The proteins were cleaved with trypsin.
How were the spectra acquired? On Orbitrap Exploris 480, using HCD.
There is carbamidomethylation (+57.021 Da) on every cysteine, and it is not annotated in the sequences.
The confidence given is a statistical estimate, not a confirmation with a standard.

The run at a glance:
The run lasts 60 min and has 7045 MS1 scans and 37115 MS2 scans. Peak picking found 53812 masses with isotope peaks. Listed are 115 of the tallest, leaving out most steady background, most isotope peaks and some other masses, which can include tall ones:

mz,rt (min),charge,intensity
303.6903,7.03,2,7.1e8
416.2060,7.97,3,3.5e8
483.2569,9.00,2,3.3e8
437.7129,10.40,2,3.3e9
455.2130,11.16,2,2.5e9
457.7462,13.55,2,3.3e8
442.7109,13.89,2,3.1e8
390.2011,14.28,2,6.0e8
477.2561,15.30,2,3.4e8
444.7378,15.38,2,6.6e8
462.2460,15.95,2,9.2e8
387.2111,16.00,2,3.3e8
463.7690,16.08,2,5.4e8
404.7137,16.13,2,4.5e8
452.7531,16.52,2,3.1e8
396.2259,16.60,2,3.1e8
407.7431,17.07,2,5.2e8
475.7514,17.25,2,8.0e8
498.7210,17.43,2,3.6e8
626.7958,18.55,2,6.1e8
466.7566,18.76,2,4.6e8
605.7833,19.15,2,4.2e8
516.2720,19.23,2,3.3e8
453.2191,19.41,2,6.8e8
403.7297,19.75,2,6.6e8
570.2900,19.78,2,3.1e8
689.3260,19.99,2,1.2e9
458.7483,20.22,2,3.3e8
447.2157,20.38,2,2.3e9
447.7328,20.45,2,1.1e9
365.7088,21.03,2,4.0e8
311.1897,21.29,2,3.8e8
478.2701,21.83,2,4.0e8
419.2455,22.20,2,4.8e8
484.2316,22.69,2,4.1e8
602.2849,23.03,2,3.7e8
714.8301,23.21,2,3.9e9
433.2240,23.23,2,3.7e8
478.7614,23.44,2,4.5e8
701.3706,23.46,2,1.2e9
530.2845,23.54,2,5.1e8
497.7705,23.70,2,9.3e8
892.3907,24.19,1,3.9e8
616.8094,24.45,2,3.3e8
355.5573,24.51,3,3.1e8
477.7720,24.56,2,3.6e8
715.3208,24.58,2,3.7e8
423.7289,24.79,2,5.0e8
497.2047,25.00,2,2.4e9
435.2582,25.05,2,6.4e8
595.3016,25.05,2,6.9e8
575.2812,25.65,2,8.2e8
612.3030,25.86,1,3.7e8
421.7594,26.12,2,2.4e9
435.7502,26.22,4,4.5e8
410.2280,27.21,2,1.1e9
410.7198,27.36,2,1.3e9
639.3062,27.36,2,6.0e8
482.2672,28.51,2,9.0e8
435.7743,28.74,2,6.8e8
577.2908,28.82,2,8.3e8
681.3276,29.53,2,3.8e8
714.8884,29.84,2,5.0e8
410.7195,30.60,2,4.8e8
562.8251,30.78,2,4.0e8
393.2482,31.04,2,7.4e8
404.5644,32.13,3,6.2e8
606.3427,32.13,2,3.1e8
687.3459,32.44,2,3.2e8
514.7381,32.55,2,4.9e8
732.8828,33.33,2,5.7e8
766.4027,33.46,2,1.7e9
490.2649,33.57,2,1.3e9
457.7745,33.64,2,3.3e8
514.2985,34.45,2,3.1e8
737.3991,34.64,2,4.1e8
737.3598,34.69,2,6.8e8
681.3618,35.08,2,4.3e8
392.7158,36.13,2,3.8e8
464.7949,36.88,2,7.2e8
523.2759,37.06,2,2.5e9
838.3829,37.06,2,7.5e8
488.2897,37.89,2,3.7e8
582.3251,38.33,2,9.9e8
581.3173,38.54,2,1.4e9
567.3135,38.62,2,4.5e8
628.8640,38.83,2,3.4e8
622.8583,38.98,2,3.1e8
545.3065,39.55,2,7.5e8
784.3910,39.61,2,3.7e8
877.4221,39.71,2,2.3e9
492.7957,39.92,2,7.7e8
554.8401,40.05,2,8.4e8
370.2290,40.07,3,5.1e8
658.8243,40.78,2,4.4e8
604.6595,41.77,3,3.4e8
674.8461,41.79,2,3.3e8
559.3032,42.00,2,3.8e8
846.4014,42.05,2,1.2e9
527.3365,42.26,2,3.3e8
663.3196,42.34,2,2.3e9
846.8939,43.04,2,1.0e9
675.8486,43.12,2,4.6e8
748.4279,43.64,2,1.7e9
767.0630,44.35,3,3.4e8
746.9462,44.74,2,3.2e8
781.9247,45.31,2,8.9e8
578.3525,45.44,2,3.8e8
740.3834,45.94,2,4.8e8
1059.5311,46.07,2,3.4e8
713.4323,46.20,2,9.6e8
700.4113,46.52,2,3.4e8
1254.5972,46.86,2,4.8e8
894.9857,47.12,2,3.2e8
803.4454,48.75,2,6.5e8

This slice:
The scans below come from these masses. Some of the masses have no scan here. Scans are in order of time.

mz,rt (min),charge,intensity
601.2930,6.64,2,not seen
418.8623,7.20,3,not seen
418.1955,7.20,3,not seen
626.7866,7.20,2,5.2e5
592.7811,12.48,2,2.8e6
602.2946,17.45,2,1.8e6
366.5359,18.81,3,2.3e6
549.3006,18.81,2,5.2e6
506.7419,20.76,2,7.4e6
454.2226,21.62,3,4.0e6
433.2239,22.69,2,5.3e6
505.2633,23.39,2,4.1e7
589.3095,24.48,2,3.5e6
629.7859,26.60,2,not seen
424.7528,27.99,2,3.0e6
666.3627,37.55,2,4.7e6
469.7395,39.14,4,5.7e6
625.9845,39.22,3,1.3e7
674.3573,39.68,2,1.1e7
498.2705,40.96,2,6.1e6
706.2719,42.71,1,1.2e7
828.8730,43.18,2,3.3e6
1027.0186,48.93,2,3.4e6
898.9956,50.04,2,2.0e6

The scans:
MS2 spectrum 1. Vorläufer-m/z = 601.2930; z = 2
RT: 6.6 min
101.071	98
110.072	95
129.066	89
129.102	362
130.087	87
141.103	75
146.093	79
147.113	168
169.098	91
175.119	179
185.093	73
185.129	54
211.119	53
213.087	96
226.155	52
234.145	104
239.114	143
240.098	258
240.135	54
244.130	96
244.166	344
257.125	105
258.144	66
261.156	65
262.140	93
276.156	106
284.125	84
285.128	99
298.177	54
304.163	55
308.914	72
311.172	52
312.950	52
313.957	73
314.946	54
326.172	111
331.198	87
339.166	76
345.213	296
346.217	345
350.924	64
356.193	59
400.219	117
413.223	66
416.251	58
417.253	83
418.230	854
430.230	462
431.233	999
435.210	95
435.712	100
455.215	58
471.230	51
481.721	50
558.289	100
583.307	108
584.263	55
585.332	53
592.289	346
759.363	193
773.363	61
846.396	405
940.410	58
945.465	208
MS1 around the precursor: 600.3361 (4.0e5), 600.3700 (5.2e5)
Candidates, best first:
1. QQVSGGNEASPK, very high
Marked peaks: 101.071 a1, 129.102 y1-18, 130.087 y1-17, 147.113 y1, 226.155 y2-18, 239.114 b2-18, 240.098 b2-17, 244.130 internal-VSG, 244.166 y2, 257.125 b2, 331.198 y3, 339.166 b3-17, 356.193 b3, 592.289 p-18^2+, 759.363 y8, 846.396 y9, 940.410 b10-18, 945.465 y10

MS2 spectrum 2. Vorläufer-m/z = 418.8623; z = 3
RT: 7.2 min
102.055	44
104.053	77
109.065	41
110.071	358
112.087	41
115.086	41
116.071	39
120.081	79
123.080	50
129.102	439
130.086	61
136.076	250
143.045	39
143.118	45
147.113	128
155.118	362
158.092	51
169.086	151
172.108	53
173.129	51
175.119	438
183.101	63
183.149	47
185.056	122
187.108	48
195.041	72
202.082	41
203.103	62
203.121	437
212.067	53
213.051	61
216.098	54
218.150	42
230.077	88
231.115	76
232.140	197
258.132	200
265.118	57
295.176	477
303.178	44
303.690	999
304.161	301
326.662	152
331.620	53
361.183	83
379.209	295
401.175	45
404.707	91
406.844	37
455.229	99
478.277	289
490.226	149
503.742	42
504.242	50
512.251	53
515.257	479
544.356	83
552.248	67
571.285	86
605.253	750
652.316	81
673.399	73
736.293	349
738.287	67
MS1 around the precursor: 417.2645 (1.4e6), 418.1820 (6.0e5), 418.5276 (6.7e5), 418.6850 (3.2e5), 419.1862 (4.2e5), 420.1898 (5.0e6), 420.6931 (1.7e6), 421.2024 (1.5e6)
Candidates, best first:
1. DNNTGVHPGEGR selected as M+2, very high
Marked peaks: 102.055 immonium E, 110.071 immonium H, 112.087 immonium R-17, 158.092 y1-17, 175.119 y1, 202.082 a2, 212.067 b2-18, 213.051 b2-17, 230.077 b2, 232.140 y2, 258.132 y5^2+, 326.662 y6^2+, 361.183 y3, 401.175 y4-17, 404.707 y8^2+, 455.229 y9^2+, 503.742 y10-17^2+, 504.242 y10-17^2+ iso1, 512.251 y10^2+, 515.257 y5, 652.316 y6

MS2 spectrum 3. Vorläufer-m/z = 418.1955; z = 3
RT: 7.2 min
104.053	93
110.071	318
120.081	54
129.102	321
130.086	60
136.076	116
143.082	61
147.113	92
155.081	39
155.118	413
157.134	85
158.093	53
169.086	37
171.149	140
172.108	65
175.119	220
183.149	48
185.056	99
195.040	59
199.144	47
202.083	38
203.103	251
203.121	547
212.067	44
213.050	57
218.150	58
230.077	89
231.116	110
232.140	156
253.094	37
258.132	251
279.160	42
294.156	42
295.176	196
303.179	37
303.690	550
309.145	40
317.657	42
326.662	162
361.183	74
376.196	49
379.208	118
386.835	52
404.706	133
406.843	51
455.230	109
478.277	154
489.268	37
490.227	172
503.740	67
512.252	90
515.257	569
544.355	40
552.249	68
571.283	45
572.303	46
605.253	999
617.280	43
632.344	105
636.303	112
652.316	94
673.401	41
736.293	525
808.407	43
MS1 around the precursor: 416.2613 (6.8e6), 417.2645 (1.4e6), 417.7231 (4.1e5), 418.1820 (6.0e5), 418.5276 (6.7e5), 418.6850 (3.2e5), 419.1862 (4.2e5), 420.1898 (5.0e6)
Candidates, best first:
1. DNNTGVHPGEGR, very high
Marked peaks: 110.071 immonium H, 158.093 y1-17, 175.119 y1, 202.083 a2, 212.067 b2-18, 213.050 b2-17, 230.077 b2, 232.140 y2, 258.132 y5^2+, 294.156 internal-GVH, 317.657 y6-18^2+, 326.662 y6^2+, 361.183 y3, 376.196 y7^2+, 404.706 y8^2+, 455.230 y9^2+, 503.740 y10-17^2+, 512.252 y10^2+, 515.257 y5, 652.316 y6, 808.407 y8

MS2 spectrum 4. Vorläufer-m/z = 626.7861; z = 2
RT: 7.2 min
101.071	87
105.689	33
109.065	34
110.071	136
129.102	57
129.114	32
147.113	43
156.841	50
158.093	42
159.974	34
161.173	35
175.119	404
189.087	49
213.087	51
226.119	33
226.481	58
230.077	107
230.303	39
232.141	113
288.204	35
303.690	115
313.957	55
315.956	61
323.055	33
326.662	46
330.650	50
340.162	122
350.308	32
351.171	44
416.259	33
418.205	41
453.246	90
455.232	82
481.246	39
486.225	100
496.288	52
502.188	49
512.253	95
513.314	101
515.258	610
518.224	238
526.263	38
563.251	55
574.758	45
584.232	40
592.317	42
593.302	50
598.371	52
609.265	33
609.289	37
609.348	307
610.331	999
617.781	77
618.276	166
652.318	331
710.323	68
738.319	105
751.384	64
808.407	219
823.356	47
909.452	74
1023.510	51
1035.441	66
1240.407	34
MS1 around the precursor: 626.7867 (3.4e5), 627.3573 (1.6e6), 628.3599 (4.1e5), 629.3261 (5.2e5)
Same neutral mass as scan 3, at another charge and at about the same time. The peaks in common include scan 3's y1, y2, y5, y6, y6^2+, y8, y9^2+ and y10^2+.
Candidates, best first:
1. DNNTGVHPGEGR, very high
Marked peaks: 110.071 immonium H, 129.114 immonium R, 158.093 y1-17, 175.119 y1, 230.077 b2, 232.141 y2, 326.662 y6^2+, 418.205 y4, 455.232 y9^2+, 502.188 b5, 512.253 y10^2+, 515.258 y5, 584.232 b6-17, 617.781 p-18^2+, 618.276 p-17^2+, 652.318 y6, 710.323 a7, 738.319 b7, 751.384 y7, 808.407 y8, 909.452 y9

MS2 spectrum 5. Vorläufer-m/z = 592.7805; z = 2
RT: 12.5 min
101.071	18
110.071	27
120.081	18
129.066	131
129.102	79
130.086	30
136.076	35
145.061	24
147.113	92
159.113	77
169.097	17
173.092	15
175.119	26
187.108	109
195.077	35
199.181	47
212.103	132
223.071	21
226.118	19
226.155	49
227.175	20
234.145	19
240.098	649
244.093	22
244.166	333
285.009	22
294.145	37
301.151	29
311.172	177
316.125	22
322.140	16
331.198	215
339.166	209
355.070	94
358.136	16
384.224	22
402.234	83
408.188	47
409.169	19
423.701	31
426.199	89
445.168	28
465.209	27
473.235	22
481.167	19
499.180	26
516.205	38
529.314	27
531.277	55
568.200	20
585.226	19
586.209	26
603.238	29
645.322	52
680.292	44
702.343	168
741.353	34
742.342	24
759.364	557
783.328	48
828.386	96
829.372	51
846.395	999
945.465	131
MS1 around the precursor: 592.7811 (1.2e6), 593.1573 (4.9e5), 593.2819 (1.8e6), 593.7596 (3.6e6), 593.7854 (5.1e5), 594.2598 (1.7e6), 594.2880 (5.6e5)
Relative to scan 1, this peptide measures about 17.03 Da lighter. Shared peaks include scan 1's y1, y2, y3, y8, y9 and y10. Moved by the same mass: that scan's b2 to 240.098, b3 to 339.166.
Candidates, best first:
1. [Gln->pyro-Glu]-QQVSGGNEASPK, very high
Marked peaks: 101.071 immonium Q, 129.102 y1-18, 130.086 y1-17, 145.061 internal-SG, 147.113 y1, 159.113 internal-VS-28, 169.097 internal-VS-18, 187.108 internal-VS, 212.103 a2, 223.071 b2-17, 226.155 y2-18, 240.098 b2, 244.093 internal-NE, 244.166 y2, 301.151 internal-VSGG, 311.172 a3, 316.125 internal-SGGN, 322.140 b3-17, 331.198 y3, 339.166 b3, 358.136 internal-GGNE, 384.224 y4-18, 402.234 y4, 408.188 b4-18, 409.169 b4-17, 423.701 y9^2+, 426.199 b4, 465.209 b5-18, 473.235 y10^2+, 531.277 y5, 645.322 y6, 702.343 y7, 741.353 y8-18, 742.342 y8-17, 759.364 y8, 783.328 b8, 828.386 y9-18, 829.372 y9-17, 846.395 y9, 945.465 y10

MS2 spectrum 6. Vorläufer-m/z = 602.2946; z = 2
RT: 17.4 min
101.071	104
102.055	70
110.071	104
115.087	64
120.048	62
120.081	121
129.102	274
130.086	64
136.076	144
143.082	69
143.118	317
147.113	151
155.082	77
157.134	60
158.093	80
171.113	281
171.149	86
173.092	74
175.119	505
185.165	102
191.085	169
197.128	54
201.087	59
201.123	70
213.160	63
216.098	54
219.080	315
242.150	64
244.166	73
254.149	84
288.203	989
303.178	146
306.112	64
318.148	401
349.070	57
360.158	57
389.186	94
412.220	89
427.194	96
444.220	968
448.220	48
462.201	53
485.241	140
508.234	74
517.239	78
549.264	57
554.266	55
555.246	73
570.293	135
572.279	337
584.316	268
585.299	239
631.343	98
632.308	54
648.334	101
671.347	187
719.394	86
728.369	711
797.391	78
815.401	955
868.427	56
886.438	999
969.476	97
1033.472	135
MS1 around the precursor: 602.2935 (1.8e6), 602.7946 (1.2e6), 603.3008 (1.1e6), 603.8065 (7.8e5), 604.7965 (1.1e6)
Candidates, best first:
1. GLM[Oxidation]ASGVQPGDR, very high
Marked peaks: 101.071 immonium Q, 143.118 a2, 155.082 internal-PG, 158.093 y1-17, 171.113 b2, 175.119 y1, 191.085 internal-M[Oxidation]A-28, 216.098 internal-ASG, 219.080 internal-M[Oxidation]A, 254.149 b3-64, 306.112 internal-M[Oxidation]AS, 318.148 b3, 389.186 b4, 412.220 b5-64, 427.194 y4-17, 444.220 y4, 485.241 y10-64^2+, 508.234 y10-18^2+, 517.239 y10^2+, 554.266 y5-18, 570.293 p-64^2+, 572.279 y5, 632.308 b7, 671.347 y6, 728.369 y7, 797.391 y8-18, 815.401 y8, 868.427 y9-18, 886.438 y9, 969.476 y10-64, 1033.472 y10

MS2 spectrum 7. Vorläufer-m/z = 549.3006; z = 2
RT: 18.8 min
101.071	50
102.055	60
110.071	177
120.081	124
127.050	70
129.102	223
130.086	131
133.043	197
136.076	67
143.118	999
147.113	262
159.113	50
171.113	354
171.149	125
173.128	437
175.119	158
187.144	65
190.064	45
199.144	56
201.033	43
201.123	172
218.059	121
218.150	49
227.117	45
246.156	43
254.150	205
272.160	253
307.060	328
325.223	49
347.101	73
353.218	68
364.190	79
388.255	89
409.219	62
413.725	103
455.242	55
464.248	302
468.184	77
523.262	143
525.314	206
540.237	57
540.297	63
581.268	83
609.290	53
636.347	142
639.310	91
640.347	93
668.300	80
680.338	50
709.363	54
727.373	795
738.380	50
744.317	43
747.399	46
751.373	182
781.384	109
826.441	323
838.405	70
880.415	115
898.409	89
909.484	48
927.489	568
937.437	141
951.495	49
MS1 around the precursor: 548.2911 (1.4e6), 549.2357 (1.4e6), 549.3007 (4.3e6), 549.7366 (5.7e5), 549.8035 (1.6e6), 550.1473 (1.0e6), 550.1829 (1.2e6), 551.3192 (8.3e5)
Candidates, best first:
1. GITVSDHGAIK, very high
Marked peaks: 110.071 immonium H, 129.102 y1-18, 130.086 y1-17, 143.118 a2, 147.113 y1, 171.113 b2, 173.128 internal-TV-28, 201.123 internal-TV, 254.150 b3-18, 272.160 b3, 353.218 b4-18, 364.190 y7^2+, 388.255 y4, 413.725 y8^2+, 455.242 y9-18^2+, 464.248 y9^2+, 525.314 y5, 540.297 p-18^2+, 640.347 y6, 709.363 y7-18, 727.373 y7, 826.441 y8, 838.405 b9, 909.484 y9-18, 927.489 y9, 951.495 b10
Further peaks fit a co-eluting peptide: CGEDLNYAR (2+, m/z 549.24): 175.119 y1, 218.059 b2, 246.156 y2, 347.101 b3, 409.219 y3, 523.262 y4, 636.347 y5, 751.373 y6, 880.415 y7, 937.437 y8

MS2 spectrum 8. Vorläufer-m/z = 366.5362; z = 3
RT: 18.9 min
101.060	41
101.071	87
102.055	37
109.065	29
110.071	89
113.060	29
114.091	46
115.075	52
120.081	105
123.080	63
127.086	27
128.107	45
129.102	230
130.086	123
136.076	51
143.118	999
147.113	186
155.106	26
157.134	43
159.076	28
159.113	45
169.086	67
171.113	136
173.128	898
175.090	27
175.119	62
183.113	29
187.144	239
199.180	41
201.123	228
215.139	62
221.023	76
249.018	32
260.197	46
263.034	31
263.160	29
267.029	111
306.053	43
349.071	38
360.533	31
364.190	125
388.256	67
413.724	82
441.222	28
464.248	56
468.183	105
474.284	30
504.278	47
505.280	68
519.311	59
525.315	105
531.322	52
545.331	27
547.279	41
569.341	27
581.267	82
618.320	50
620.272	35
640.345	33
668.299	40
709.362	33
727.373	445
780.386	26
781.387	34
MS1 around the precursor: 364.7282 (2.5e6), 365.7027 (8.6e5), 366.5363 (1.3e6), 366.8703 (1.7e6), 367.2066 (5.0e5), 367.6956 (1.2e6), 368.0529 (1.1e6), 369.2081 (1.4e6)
Same neutral mass as scan 7, in a different charge state and at about the same time. The peaks in common include scan 7's y1, y4, y5, y6, y7, y7^2+, y8^2+ and y9^2+.
Candidates, best first:
1. GITVSDHGAIK, very high
Marked peaks: 110.071 immonium H, 129.102 y1-18, 130.086 y1-17, 143.118 a2, 147.113 y1, 171.113 b2, 173.128 internal-TV-28, 183.113 internal-TV-18, 187.144 internal-IT-28, 201.123 internal-TV, 215.139 internal-IT, 260.197 y2, 263.160 y5^2+, 360.533 p-18^3+, 364.190 y7^2+, 388.256 y4, 413.724 y8^2+, 464.248 y9^2+, 525.315 y5, 640.345 y6, 709.362 y7-18, 727.373 y7

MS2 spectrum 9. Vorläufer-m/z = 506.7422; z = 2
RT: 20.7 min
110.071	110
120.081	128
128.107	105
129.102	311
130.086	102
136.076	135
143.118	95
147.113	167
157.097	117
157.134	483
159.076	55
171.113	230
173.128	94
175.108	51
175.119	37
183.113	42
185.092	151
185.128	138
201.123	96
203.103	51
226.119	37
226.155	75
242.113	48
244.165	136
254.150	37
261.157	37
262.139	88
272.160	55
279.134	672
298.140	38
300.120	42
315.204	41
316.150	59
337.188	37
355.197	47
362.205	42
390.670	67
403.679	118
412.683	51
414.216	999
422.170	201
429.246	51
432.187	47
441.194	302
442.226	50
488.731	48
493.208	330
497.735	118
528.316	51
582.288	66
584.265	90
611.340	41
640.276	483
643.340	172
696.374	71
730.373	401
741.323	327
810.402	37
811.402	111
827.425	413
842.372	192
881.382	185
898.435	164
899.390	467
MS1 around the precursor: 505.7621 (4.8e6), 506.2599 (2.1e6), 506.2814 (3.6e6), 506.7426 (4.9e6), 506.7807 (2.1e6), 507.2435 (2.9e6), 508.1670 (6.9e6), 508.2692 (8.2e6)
Candidates, best first:
1. LGTTFACDK, very high
Marked peaks: 120.081 immonium F, 129.102 y1-18, 130.086 y1-17, 143.118 a2, 147.113 y1, 171.113 b2, 244.165 a3, 254.150 b3-18, 262.139 y2, 272.160 b3, 355.197 b4-18, 412.683 y7-18^2+, 422.170 y3, 441.194 y8-18^2+, 493.208 y4, 497.735 p-18^2+, 640.276 y5, 741.323 y6, 842.372 y7, 881.382 y8-18, 899.390 y8
Further peaks fit a co-eluting peptide: LSDLGYTNK (2+, m/z 505.76): 201.123 b2, 261.157 y2, 316.150 b3, 362.205 y3, 582.288 y5, 810.402 y7

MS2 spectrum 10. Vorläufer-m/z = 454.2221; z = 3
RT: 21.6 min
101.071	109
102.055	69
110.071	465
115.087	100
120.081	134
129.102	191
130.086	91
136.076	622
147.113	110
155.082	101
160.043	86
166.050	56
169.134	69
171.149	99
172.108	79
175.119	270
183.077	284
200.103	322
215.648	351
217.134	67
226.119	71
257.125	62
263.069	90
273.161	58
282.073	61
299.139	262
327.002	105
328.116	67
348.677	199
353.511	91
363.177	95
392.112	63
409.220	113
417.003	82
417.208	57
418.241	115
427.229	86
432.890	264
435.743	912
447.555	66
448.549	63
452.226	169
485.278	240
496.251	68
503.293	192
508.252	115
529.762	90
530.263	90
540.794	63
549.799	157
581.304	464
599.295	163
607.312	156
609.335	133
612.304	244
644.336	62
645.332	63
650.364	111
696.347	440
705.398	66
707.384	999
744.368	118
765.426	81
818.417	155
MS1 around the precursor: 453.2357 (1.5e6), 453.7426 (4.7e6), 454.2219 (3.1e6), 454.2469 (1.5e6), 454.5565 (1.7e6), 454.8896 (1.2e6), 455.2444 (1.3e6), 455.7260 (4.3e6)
Candidates, best first:
1. EATPQHPFGYGR selected as M+1, low
2. QATPEHPFGYGR selected as M+1, low
Different peptides fit this precursor.
Marked peaks under the best match: 101.071 immonium Q, 102.055 a1, 110.071 immonium H, 120.081 immonium F, 136.076 immonium Y, 175.119 y1, 183.077 b2-18, 348.677 y6^2+, 353.511 y9^3+, 363.177 internal-PQH, 417.208 y7^2+, 452.226 y4, 529.762 y9^2+, 530.263 y9^2+ iso1, 599.295 y5, 696.347 y6

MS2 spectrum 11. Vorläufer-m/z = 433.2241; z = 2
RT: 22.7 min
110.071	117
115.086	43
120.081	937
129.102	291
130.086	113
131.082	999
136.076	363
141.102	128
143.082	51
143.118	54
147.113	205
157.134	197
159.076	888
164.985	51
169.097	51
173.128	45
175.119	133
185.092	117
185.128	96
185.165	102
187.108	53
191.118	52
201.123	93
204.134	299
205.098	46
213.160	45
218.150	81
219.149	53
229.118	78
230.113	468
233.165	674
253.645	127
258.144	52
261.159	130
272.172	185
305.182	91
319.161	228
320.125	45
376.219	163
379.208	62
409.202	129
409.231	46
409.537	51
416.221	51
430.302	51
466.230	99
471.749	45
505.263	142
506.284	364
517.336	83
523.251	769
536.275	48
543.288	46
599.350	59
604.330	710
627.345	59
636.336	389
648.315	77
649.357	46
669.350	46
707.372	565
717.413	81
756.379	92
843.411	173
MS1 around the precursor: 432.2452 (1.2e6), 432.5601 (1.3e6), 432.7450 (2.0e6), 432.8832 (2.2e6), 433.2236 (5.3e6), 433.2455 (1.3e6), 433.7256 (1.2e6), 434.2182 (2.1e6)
Candidates, best first:
1. SAALGFDGK, very high
Marked peaks: 115.086 internal-AA-28, 120.081 immonium F, 129.102 y1-18, 130.086 y1-17, 131.082 a2, 143.082 internal-AA, 147.113 y1, 157.134 internal-AL-28, 159.076 b2, 185.128 internal-AL, 187.108 y2-17, 204.134 y2, 205.098 internal-GF, 230.113 b3, 319.161 y3, 320.125 internal-GFD, 466.230 y4, 523.251 y5, 636.336 y6, 707.372 y7

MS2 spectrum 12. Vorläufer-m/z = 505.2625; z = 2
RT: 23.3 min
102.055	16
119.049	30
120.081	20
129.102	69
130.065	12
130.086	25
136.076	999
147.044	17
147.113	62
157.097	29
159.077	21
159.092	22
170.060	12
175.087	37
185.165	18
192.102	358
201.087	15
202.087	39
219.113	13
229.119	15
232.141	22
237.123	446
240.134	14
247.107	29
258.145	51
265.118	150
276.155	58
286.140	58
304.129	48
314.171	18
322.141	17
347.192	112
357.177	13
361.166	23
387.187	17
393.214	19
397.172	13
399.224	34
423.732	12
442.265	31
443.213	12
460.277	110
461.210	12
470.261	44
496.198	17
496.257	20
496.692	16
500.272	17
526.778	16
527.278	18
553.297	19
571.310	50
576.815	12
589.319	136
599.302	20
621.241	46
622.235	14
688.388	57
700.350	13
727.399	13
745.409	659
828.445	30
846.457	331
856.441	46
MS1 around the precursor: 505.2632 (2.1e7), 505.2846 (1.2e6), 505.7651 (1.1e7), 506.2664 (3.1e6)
Candidates, best first:
1. YTGVELAEK, very high
Marked peaks: 102.055 immonium E, 129.102 y1-18, 130.086 y1-17, 136.076 immonium Y, 147.113 y1, 157.097 internal-GV, 159.077 internal-TG, 201.087 internal-AE, 229.119 internal-VE, 237.123 a2, 247.107 b2-18, 258.145 y2-18, 265.118 b2, 276.155 y2, 286.140 internal-GVE, 304.129 b3-18, 314.171 internal-ELA, 322.141 b3, 347.192 y3, 387.187 internal-TGVE, 399.224 internal-GVEL, 423.732 y8^2+, 442.265 y4-18, 443.213 internal-ELAE, 460.277 y4, 496.257 p-18^2+, 571.310 y5-18, 589.319 y5, 688.388 y6, 727.399 y7-18, 745.409 y7, 828.445 y8-18, 846.457 y8

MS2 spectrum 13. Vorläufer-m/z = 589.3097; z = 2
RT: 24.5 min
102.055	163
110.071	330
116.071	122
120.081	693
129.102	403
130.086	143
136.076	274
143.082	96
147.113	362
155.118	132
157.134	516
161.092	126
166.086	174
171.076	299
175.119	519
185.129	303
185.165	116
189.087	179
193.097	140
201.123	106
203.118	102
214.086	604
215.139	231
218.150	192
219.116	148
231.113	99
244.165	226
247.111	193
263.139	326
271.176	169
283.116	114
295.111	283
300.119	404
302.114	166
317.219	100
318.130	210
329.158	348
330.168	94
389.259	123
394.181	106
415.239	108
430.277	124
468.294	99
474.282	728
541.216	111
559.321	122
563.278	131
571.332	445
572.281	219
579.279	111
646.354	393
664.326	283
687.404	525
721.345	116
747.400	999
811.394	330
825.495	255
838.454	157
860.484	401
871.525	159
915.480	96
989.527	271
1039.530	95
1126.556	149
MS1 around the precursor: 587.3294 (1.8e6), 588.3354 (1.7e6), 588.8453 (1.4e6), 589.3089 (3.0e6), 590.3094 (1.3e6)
Candidates, best first:
1. STEITSEAALR, high
Marked peaks: 102.055 immonium E, 161.092 a2, 171.076 b2-18, 175.119 y1, 189.087 b2, 271.176 y2-17, 300.119 b3-18, 318.130 b3, 430.277 y4, 559.321 y5, 646.354 y6, 747.400 y7, 860.484 y8, 989.527 y9
Further peaks fit a co-eluting peptide: FM[Oxidation]VM[Oxidation]VSSNGGQQHIAK (3+, m/z 589.28): 147.113 y1, 218.150 y2, 295.111 b2, 394.181 b3, 468.294 y4, 541.216 b4, 838.454 y8, 1039.530 y10, 1126.556 y11

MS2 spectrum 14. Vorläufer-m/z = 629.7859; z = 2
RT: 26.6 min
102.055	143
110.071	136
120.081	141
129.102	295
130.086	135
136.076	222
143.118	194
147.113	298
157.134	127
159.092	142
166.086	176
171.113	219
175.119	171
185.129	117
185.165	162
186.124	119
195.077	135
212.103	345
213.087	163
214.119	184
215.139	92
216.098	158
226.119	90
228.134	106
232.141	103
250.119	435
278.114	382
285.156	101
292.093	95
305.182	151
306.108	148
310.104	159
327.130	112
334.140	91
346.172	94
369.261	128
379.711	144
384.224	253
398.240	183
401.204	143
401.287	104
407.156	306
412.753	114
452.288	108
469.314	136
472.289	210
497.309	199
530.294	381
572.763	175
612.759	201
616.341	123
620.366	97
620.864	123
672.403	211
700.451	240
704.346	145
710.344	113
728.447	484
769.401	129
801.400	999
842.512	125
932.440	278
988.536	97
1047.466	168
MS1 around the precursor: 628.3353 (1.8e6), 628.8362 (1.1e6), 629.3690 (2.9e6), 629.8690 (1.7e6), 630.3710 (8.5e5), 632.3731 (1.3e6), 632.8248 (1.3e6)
Candidates, best first:
1. NPDMPADELEK, very high
Marked peaks: 102.055 immonium E, 129.102 y1-18, 130.086 y1-17, 147.113 y1, 195.077 b2-17, 212.103 b2, 310.104 b3-17, 327.130 b3, 401.204 y7^2+, 572.763 y10^2+, 704.346 y6, 801.400 y7, 932.440 y8, 1047.466 y9

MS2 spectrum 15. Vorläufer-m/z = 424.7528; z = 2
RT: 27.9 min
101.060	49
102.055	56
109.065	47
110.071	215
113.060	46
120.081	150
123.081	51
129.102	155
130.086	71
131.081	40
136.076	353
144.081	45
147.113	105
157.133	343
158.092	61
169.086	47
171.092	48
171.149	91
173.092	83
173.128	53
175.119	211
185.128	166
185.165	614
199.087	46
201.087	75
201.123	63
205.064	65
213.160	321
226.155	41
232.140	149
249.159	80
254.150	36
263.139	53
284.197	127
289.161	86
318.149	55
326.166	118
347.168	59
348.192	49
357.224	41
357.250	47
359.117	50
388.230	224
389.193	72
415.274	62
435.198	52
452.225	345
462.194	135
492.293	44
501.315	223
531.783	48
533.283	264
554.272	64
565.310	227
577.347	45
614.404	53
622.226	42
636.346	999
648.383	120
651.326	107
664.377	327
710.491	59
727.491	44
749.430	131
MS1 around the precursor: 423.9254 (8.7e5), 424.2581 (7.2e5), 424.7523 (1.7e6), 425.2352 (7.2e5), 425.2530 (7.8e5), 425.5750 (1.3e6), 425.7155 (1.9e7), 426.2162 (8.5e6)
Candidates, best first:
1. VLAIYGGR, very high
Marked peaks: 136.076 immonium Y, 157.133 internal-LA-28, 158.092 y1-17, 175.119 y1, 185.128 internal-LA, 185.165 a2, 213.160 b2, 232.140 y2, 284.197 b3, 289.161 y3, 348.192 internal-AIY, 435.198 y4-17, 452.225 y4, 565.310 y5, 636.346 y6, 749.430 y7

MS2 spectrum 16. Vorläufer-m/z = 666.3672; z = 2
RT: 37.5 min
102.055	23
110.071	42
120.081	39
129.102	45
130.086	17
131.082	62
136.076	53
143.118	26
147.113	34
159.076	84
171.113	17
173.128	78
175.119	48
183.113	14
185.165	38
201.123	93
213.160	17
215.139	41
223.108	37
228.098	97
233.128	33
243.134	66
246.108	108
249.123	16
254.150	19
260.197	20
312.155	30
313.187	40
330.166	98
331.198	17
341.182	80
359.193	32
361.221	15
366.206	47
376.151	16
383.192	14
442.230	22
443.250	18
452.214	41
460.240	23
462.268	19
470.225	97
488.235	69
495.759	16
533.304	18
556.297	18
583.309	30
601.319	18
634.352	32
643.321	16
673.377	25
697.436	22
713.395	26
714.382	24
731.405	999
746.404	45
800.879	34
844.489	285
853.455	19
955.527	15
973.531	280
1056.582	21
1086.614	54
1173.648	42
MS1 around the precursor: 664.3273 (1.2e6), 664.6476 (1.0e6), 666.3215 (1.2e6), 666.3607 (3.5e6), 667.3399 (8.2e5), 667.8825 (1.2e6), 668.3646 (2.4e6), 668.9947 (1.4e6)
Candidates, best first:
1. SASLELPTATSVR, high
Marked peaks: 102.055 immonium E, 131.082 a2, 159.076 b2, 173.128 internal-SL-28, 175.119 y1, 183.113 internal-SL-18, 201.123 internal-SL, 215.139 internal-LE-28, 228.098 b3-18, 243.134 internal-LE, 246.108 b3, 312.155 internal-SLE-18, 330.166 internal-SLE, 331.198 a4, 341.182 b4-18, 359.193 b4, 361.221 y3, 366.206 y7^2+, 443.250 internal-SLEL, 460.240 a5, 462.268 y4, 470.225 b5-18, 488.235 b5, 533.304 y5, 583.309 b6-18, 601.319 b6, 634.352 y6, 713.395 y7-18, 714.382 y7-17, 731.405 y7, 844.489 y8, 955.527 y9-18, 973.531 y9, 1086.614 y10, 1173.648 y11

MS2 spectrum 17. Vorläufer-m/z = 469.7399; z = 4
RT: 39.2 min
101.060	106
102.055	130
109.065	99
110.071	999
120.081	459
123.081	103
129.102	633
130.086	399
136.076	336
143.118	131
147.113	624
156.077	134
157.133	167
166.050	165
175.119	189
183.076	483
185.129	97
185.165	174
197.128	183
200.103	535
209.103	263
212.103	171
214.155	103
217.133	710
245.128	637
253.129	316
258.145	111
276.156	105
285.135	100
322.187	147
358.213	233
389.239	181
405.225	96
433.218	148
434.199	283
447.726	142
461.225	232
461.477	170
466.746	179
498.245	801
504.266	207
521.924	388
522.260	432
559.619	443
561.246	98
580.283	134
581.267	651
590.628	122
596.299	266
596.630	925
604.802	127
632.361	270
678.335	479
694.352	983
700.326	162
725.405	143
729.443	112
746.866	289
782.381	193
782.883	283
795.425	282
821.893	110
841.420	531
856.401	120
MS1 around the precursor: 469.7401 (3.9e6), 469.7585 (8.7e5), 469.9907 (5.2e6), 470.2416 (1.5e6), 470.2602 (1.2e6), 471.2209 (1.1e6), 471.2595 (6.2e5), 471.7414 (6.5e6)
Candidates, best first:
1. AQIAHFFEHYKDLEK, very high
Marked peaks: 102.055 immonium E, 110.071 immonium H, 120.081 immonium F, 129.102 y1-18, 130.086 y1-17, 136.076 immonium Y, 147.113 y1, 157.133 internal-IA-28, 183.076 b2-17, 185.129 internal-IA, 200.103 b2, 209.103 internal-AH, 258.145 y2-18, 276.156 y2, 285.135 internal-HF, 322.187 internal-IAH, 389.239 y3, 466.746 y7^2+, 498.245 y11^3+, 504.266 y4, 521.924 y12^3+, 522.260 y8-18^2+, 559.619 y13^3+, 561.246 internal-HFFE, 604.802 y9^2+, 632.361 y5, 678.335 y10^2+, 746.866 y11^2+, 782.381 y12^2+, 782.883 y12^2+ iso1, 795.425 y6

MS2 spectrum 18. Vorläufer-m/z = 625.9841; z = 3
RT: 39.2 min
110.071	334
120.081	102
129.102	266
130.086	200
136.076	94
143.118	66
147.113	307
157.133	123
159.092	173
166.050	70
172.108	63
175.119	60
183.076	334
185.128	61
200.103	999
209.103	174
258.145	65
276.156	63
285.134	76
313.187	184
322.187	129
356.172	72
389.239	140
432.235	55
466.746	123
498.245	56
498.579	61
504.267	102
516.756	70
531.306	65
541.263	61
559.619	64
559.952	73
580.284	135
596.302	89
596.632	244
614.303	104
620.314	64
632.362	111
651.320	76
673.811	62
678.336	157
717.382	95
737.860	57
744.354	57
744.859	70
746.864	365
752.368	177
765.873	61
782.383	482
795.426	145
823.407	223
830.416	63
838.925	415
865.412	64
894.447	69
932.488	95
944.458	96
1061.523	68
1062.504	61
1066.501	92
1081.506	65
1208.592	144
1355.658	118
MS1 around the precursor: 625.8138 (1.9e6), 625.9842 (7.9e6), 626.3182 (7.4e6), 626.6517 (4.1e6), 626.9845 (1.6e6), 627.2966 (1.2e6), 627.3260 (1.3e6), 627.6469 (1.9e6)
Same neutral mass as scan 17, in a different charge state and at about the same time. The peaks in common include scan 17's y4, y5, y6, y7^2+, y10^2+, y11^2+, y12^2+ and y13^3+.
Candidates, best first:
1. AQIAHFFEHYKDLEK, very high
Marked peaks: 110.071 immonium H, 120.081 immonium F, 129.102 y1-18, 130.086 y1-17, 136.076 immonium Y, 147.113 y1, 157.133 internal-IA-28, 172.108 a2, 183.076 b2-17, 185.128 internal-IA, 200.103 b2, 209.103 internal-AH, 258.145 y2-18, 276.156 y2, 285.134 internal-HF, 313.187 b3, 322.187 internal-IAH, 356.172 internal-AHF, 389.239 y3, 466.746 y7^2+, 504.267 y4, 541.263 b9^2+, 559.619 y13^3+, 559.952 y13^3+ iso1, 620.314 p-17^3+, 632.362 y5, 651.320 b6-17, 678.336 y10^2+, 737.860 y11-18^2+, 744.354 b12^2+, 744.859 b12^2+ iso1, 746.864 y11^2+, 782.383 y12^2+, 795.426 y6, 830.416 y13-17^2+, 838.925 y13^2+, 865.412 b14^2+, 894.447 y14-17^2+, 932.488 y7, 944.458 b8, 1061.523 y8, 1208.592 y9, 1355.658 y10

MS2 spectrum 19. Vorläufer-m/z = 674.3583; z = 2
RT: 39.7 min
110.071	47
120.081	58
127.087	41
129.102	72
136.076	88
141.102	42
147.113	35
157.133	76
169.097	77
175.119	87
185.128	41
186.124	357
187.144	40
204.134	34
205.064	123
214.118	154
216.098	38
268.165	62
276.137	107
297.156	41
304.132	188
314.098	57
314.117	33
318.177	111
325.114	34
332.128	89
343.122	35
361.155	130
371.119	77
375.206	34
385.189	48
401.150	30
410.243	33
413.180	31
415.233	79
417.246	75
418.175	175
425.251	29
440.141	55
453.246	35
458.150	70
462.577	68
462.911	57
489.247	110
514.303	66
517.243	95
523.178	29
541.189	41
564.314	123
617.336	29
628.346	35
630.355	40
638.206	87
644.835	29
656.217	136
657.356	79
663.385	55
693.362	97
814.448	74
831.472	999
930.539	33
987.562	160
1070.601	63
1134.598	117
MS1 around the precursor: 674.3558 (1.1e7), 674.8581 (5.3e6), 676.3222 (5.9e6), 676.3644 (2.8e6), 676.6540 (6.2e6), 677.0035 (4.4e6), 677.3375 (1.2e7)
Candidates, best first:
1. NVM[Oxidation]GVPAVFVNGK, very high
Marked peaks: 120.081 immonium F, 129.102 y1-18, 141.102 internal-PA-28, 147.113 y1, 169.097 internal-PA, 186.124 a2, 204.134 y2, 205.064 internal-M[Oxidation]G, 214.118 b2, 268.165 internal-VPA, 297.156 b3-64, 304.132 internal-VM[Oxidation]G, 318.177 y3, 361.155 b3, 401.150 b4-17, 415.233 internal-PAVF, 417.246 y4, 418.175 b4, 453.246 b5-64, 489.247 a5, 514.303 internal-PAVFV, 517.243 b5, 564.314 y5, 617.336 y12^2+, 628.346 internal-PAVFVN, 663.385 y6, 814.448 y8-17, 831.472 y8, 930.539 y9, 987.562 y10, 1070.601 y11-64, 1134.598 y11

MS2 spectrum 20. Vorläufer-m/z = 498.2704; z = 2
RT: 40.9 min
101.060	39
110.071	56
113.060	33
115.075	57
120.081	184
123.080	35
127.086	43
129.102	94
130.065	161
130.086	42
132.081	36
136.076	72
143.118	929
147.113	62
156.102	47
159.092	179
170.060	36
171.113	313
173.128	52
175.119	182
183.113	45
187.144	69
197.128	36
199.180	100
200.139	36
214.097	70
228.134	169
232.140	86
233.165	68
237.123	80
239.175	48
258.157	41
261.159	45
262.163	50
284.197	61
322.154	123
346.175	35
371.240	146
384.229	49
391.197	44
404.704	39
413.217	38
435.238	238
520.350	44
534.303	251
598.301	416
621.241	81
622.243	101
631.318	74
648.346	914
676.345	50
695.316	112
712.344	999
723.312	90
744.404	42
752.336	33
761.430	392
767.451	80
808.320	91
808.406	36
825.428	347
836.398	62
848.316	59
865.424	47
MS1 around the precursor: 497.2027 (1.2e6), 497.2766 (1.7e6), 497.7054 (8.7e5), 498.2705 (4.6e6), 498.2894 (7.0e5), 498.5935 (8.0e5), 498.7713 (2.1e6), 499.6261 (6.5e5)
Candidates, best first:
1. GLINYLM[Oxidation]R, very high
Marked peaks: 136.076 immonium Y, 143.118 a2, 171.113 b2, 175.119 y1, 200.139 internal-IN-28, 228.134 internal-IN, 258.157 y2-64, 284.197 b3, 322.154 y2, 371.240 y3-64, 391.197 internal-INY, 404.704 y6-17^2+, 413.217 y6^2+, 435.238 y3, 534.303 y4-64, 598.301 y4, 648.346 y5-64, 695.316 y5-17, 712.344 y5, 761.430 y6-64, 808.406 y6-17, 825.428 y6

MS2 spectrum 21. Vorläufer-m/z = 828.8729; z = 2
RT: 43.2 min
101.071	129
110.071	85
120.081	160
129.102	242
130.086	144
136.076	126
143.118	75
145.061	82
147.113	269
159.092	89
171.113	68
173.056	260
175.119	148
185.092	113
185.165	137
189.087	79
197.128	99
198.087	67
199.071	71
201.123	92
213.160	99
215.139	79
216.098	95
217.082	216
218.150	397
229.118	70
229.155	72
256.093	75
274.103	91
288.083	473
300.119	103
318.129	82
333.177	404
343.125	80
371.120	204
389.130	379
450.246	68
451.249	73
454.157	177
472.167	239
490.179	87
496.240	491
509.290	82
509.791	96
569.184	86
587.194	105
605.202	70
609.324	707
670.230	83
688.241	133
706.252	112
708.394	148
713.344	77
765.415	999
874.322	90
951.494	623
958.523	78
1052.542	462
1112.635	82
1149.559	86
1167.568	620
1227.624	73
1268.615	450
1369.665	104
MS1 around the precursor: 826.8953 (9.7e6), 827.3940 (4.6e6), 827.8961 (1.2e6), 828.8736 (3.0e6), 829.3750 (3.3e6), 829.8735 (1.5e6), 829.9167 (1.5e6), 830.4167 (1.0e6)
Candidates, best first:
1. DGDTTDTWGVLYDAK, very high
Marked peaks: 129.102 y1-18, 130.086 y1-17, 136.076 immonium Y, 145.061 a2, 147.113 y1, 159.092 immonium W, 173.056 b2, 185.165 internal-VL-28, 189.087 internal-DT-28, 199.071 internal-DT-18, 201.123 y2-17, 213.160 internal-VL, 217.082 internal-DT, 218.150 y2, 256.093 internal-GDT-18, 274.103 internal-GDT, 288.083 b3, 300.119 internal-DTT-18, 318.129 internal-DTT, 333.177 y3, 371.120 b4-18, 389.130 b4, 472.167 b5-18, 490.179 b5, 496.240 y4, 587.194 b6-18, 605.202 b6, 609.324 y5, 688.241 b7-18, 706.252 b7, 708.394 y6, 765.415 y7, 874.322 b8-18, 951.494 y8, 1052.542 y9, 1149.559 y10-18, 1167.568 y10, 1268.615 y11, 1369.665 y12

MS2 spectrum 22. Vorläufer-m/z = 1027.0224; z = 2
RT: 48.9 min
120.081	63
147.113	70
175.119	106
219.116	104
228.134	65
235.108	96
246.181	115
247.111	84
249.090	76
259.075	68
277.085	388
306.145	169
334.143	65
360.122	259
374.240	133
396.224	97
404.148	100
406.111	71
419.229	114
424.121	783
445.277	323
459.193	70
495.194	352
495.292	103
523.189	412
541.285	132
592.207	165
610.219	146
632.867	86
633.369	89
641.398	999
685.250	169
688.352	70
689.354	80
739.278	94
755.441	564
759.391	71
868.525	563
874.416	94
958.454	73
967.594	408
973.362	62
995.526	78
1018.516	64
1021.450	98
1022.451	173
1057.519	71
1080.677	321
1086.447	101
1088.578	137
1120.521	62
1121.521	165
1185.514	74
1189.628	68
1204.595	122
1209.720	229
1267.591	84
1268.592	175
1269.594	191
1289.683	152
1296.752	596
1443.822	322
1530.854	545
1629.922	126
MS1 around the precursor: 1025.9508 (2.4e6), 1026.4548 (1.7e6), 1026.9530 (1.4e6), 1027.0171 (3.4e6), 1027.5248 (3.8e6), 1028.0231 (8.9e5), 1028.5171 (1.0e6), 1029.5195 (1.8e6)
Candidates, best first:
1. M[Oxidation]EM[Oxidation]VSFSELVLNPVAQVK, very high
Marked peaks: 120.081 immonium F, 147.113 y1, 219.116 internal-M[Oxidation]V-28, 228.134 internal-LN, 235.108 internal-SF, 246.181 y2, 247.111 internal-M[Oxidation]V, 249.090 a2, 259.075 b2-18, 277.085 b2, 334.143 internal-M[Oxidation]VS, 360.122 b3-64, 374.240 y3, 396.224 internal-PVAQ, 406.111 b3-18, 424.121 b3, 445.277 y4, 459.193 b4-64, 495.194 a4, 495.292 internal-PVAQV, 523.189 b4, 592.207 b5-18, 610.219 b5, 641.398 y6, 739.278 b6-18, 755.441 y7, 868.525 y8, 967.594 y9, 973.362 b8, 1018.516 p-17^2+, 1022.451 b9-64, 1080.677 y10, 1086.447 b9, 1121.521 b10-64, 1185.514 b10, 1209.720 y11, 1296.752 y12, 1443.822 y13, 1530.854 y14, 1629.922 y15

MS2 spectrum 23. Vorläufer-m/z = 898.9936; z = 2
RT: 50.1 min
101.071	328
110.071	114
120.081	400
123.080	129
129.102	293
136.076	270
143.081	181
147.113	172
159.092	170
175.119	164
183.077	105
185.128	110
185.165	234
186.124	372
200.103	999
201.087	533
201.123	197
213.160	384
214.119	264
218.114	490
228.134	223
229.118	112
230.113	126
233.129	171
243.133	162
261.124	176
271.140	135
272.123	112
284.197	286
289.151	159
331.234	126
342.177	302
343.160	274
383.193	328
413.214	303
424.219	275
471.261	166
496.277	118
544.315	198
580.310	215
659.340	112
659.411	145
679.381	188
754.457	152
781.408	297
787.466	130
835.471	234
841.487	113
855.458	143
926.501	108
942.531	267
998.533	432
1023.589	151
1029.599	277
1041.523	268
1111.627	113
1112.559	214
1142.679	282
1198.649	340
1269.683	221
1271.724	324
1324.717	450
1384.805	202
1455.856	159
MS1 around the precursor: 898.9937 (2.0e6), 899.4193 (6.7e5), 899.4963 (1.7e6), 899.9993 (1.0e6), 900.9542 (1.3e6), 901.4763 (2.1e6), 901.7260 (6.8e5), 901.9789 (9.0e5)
Candidates, best first:
1. VIAPYPLSTPVADIAAQA, very high
Marked peaks: 101.071 immonium Q, 136.076 immonium Y, 185.165 a2, 200.103 y2-18, 201.087 y2-17, 213.160 b2, 218.114 y2, 271.140 y3-18, 272.123 y3-17, 284.197 b3, 289.151 y3, 342.177 y4-18, 343.160 y4-17, 383.193 internal-PVAD, 471.261 internal-PYPL, 496.277 internal-PLSTP, 544.315 b5, 659.340 y7, 754.457 b7, 841.487 b8, 855.458 y9, 942.531 b9, 1324.717 b13

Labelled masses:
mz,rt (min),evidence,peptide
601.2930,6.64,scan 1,QQVSGGNEASPK
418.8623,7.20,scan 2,DNNTGVHPGEGR selected as M+2
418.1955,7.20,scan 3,DNNTGVHPGEGR
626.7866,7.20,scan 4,DNNTGVHPGEGR
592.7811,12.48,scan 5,[Gln->pyro-Glu]-QQVSGGNEASPK
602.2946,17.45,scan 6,GLM[Oxidation]ASGVQPGDR
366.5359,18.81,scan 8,GITVSDHGAIK
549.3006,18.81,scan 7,GITVSDHGAIK
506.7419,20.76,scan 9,LGTTFACDK
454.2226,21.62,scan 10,EATPQHPFGYGR selected as M+1 (only a guess)
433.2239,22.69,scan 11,SAALGFDGK
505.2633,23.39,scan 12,YTGVELAEK
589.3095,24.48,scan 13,STEITSEAALR
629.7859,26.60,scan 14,NPDMPADELEK
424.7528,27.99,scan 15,VLAIYGGR
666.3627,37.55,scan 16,SASLELPTATSVR
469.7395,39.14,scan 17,AQIAHFFEHYKDLEK
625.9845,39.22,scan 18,AQIAHFFEHYKDLEK
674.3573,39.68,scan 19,NVM[Oxidation]GVPAVFVNGK
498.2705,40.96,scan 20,GLINYLM[Oxidation]R
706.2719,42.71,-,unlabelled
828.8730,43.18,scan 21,DGDTTDTWGVLYDAK
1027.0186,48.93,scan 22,M[Oxidation]EM[Oxidation]VSFSELVLNPVAQVK
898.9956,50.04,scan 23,VIAPYPLSTPVADIAAQA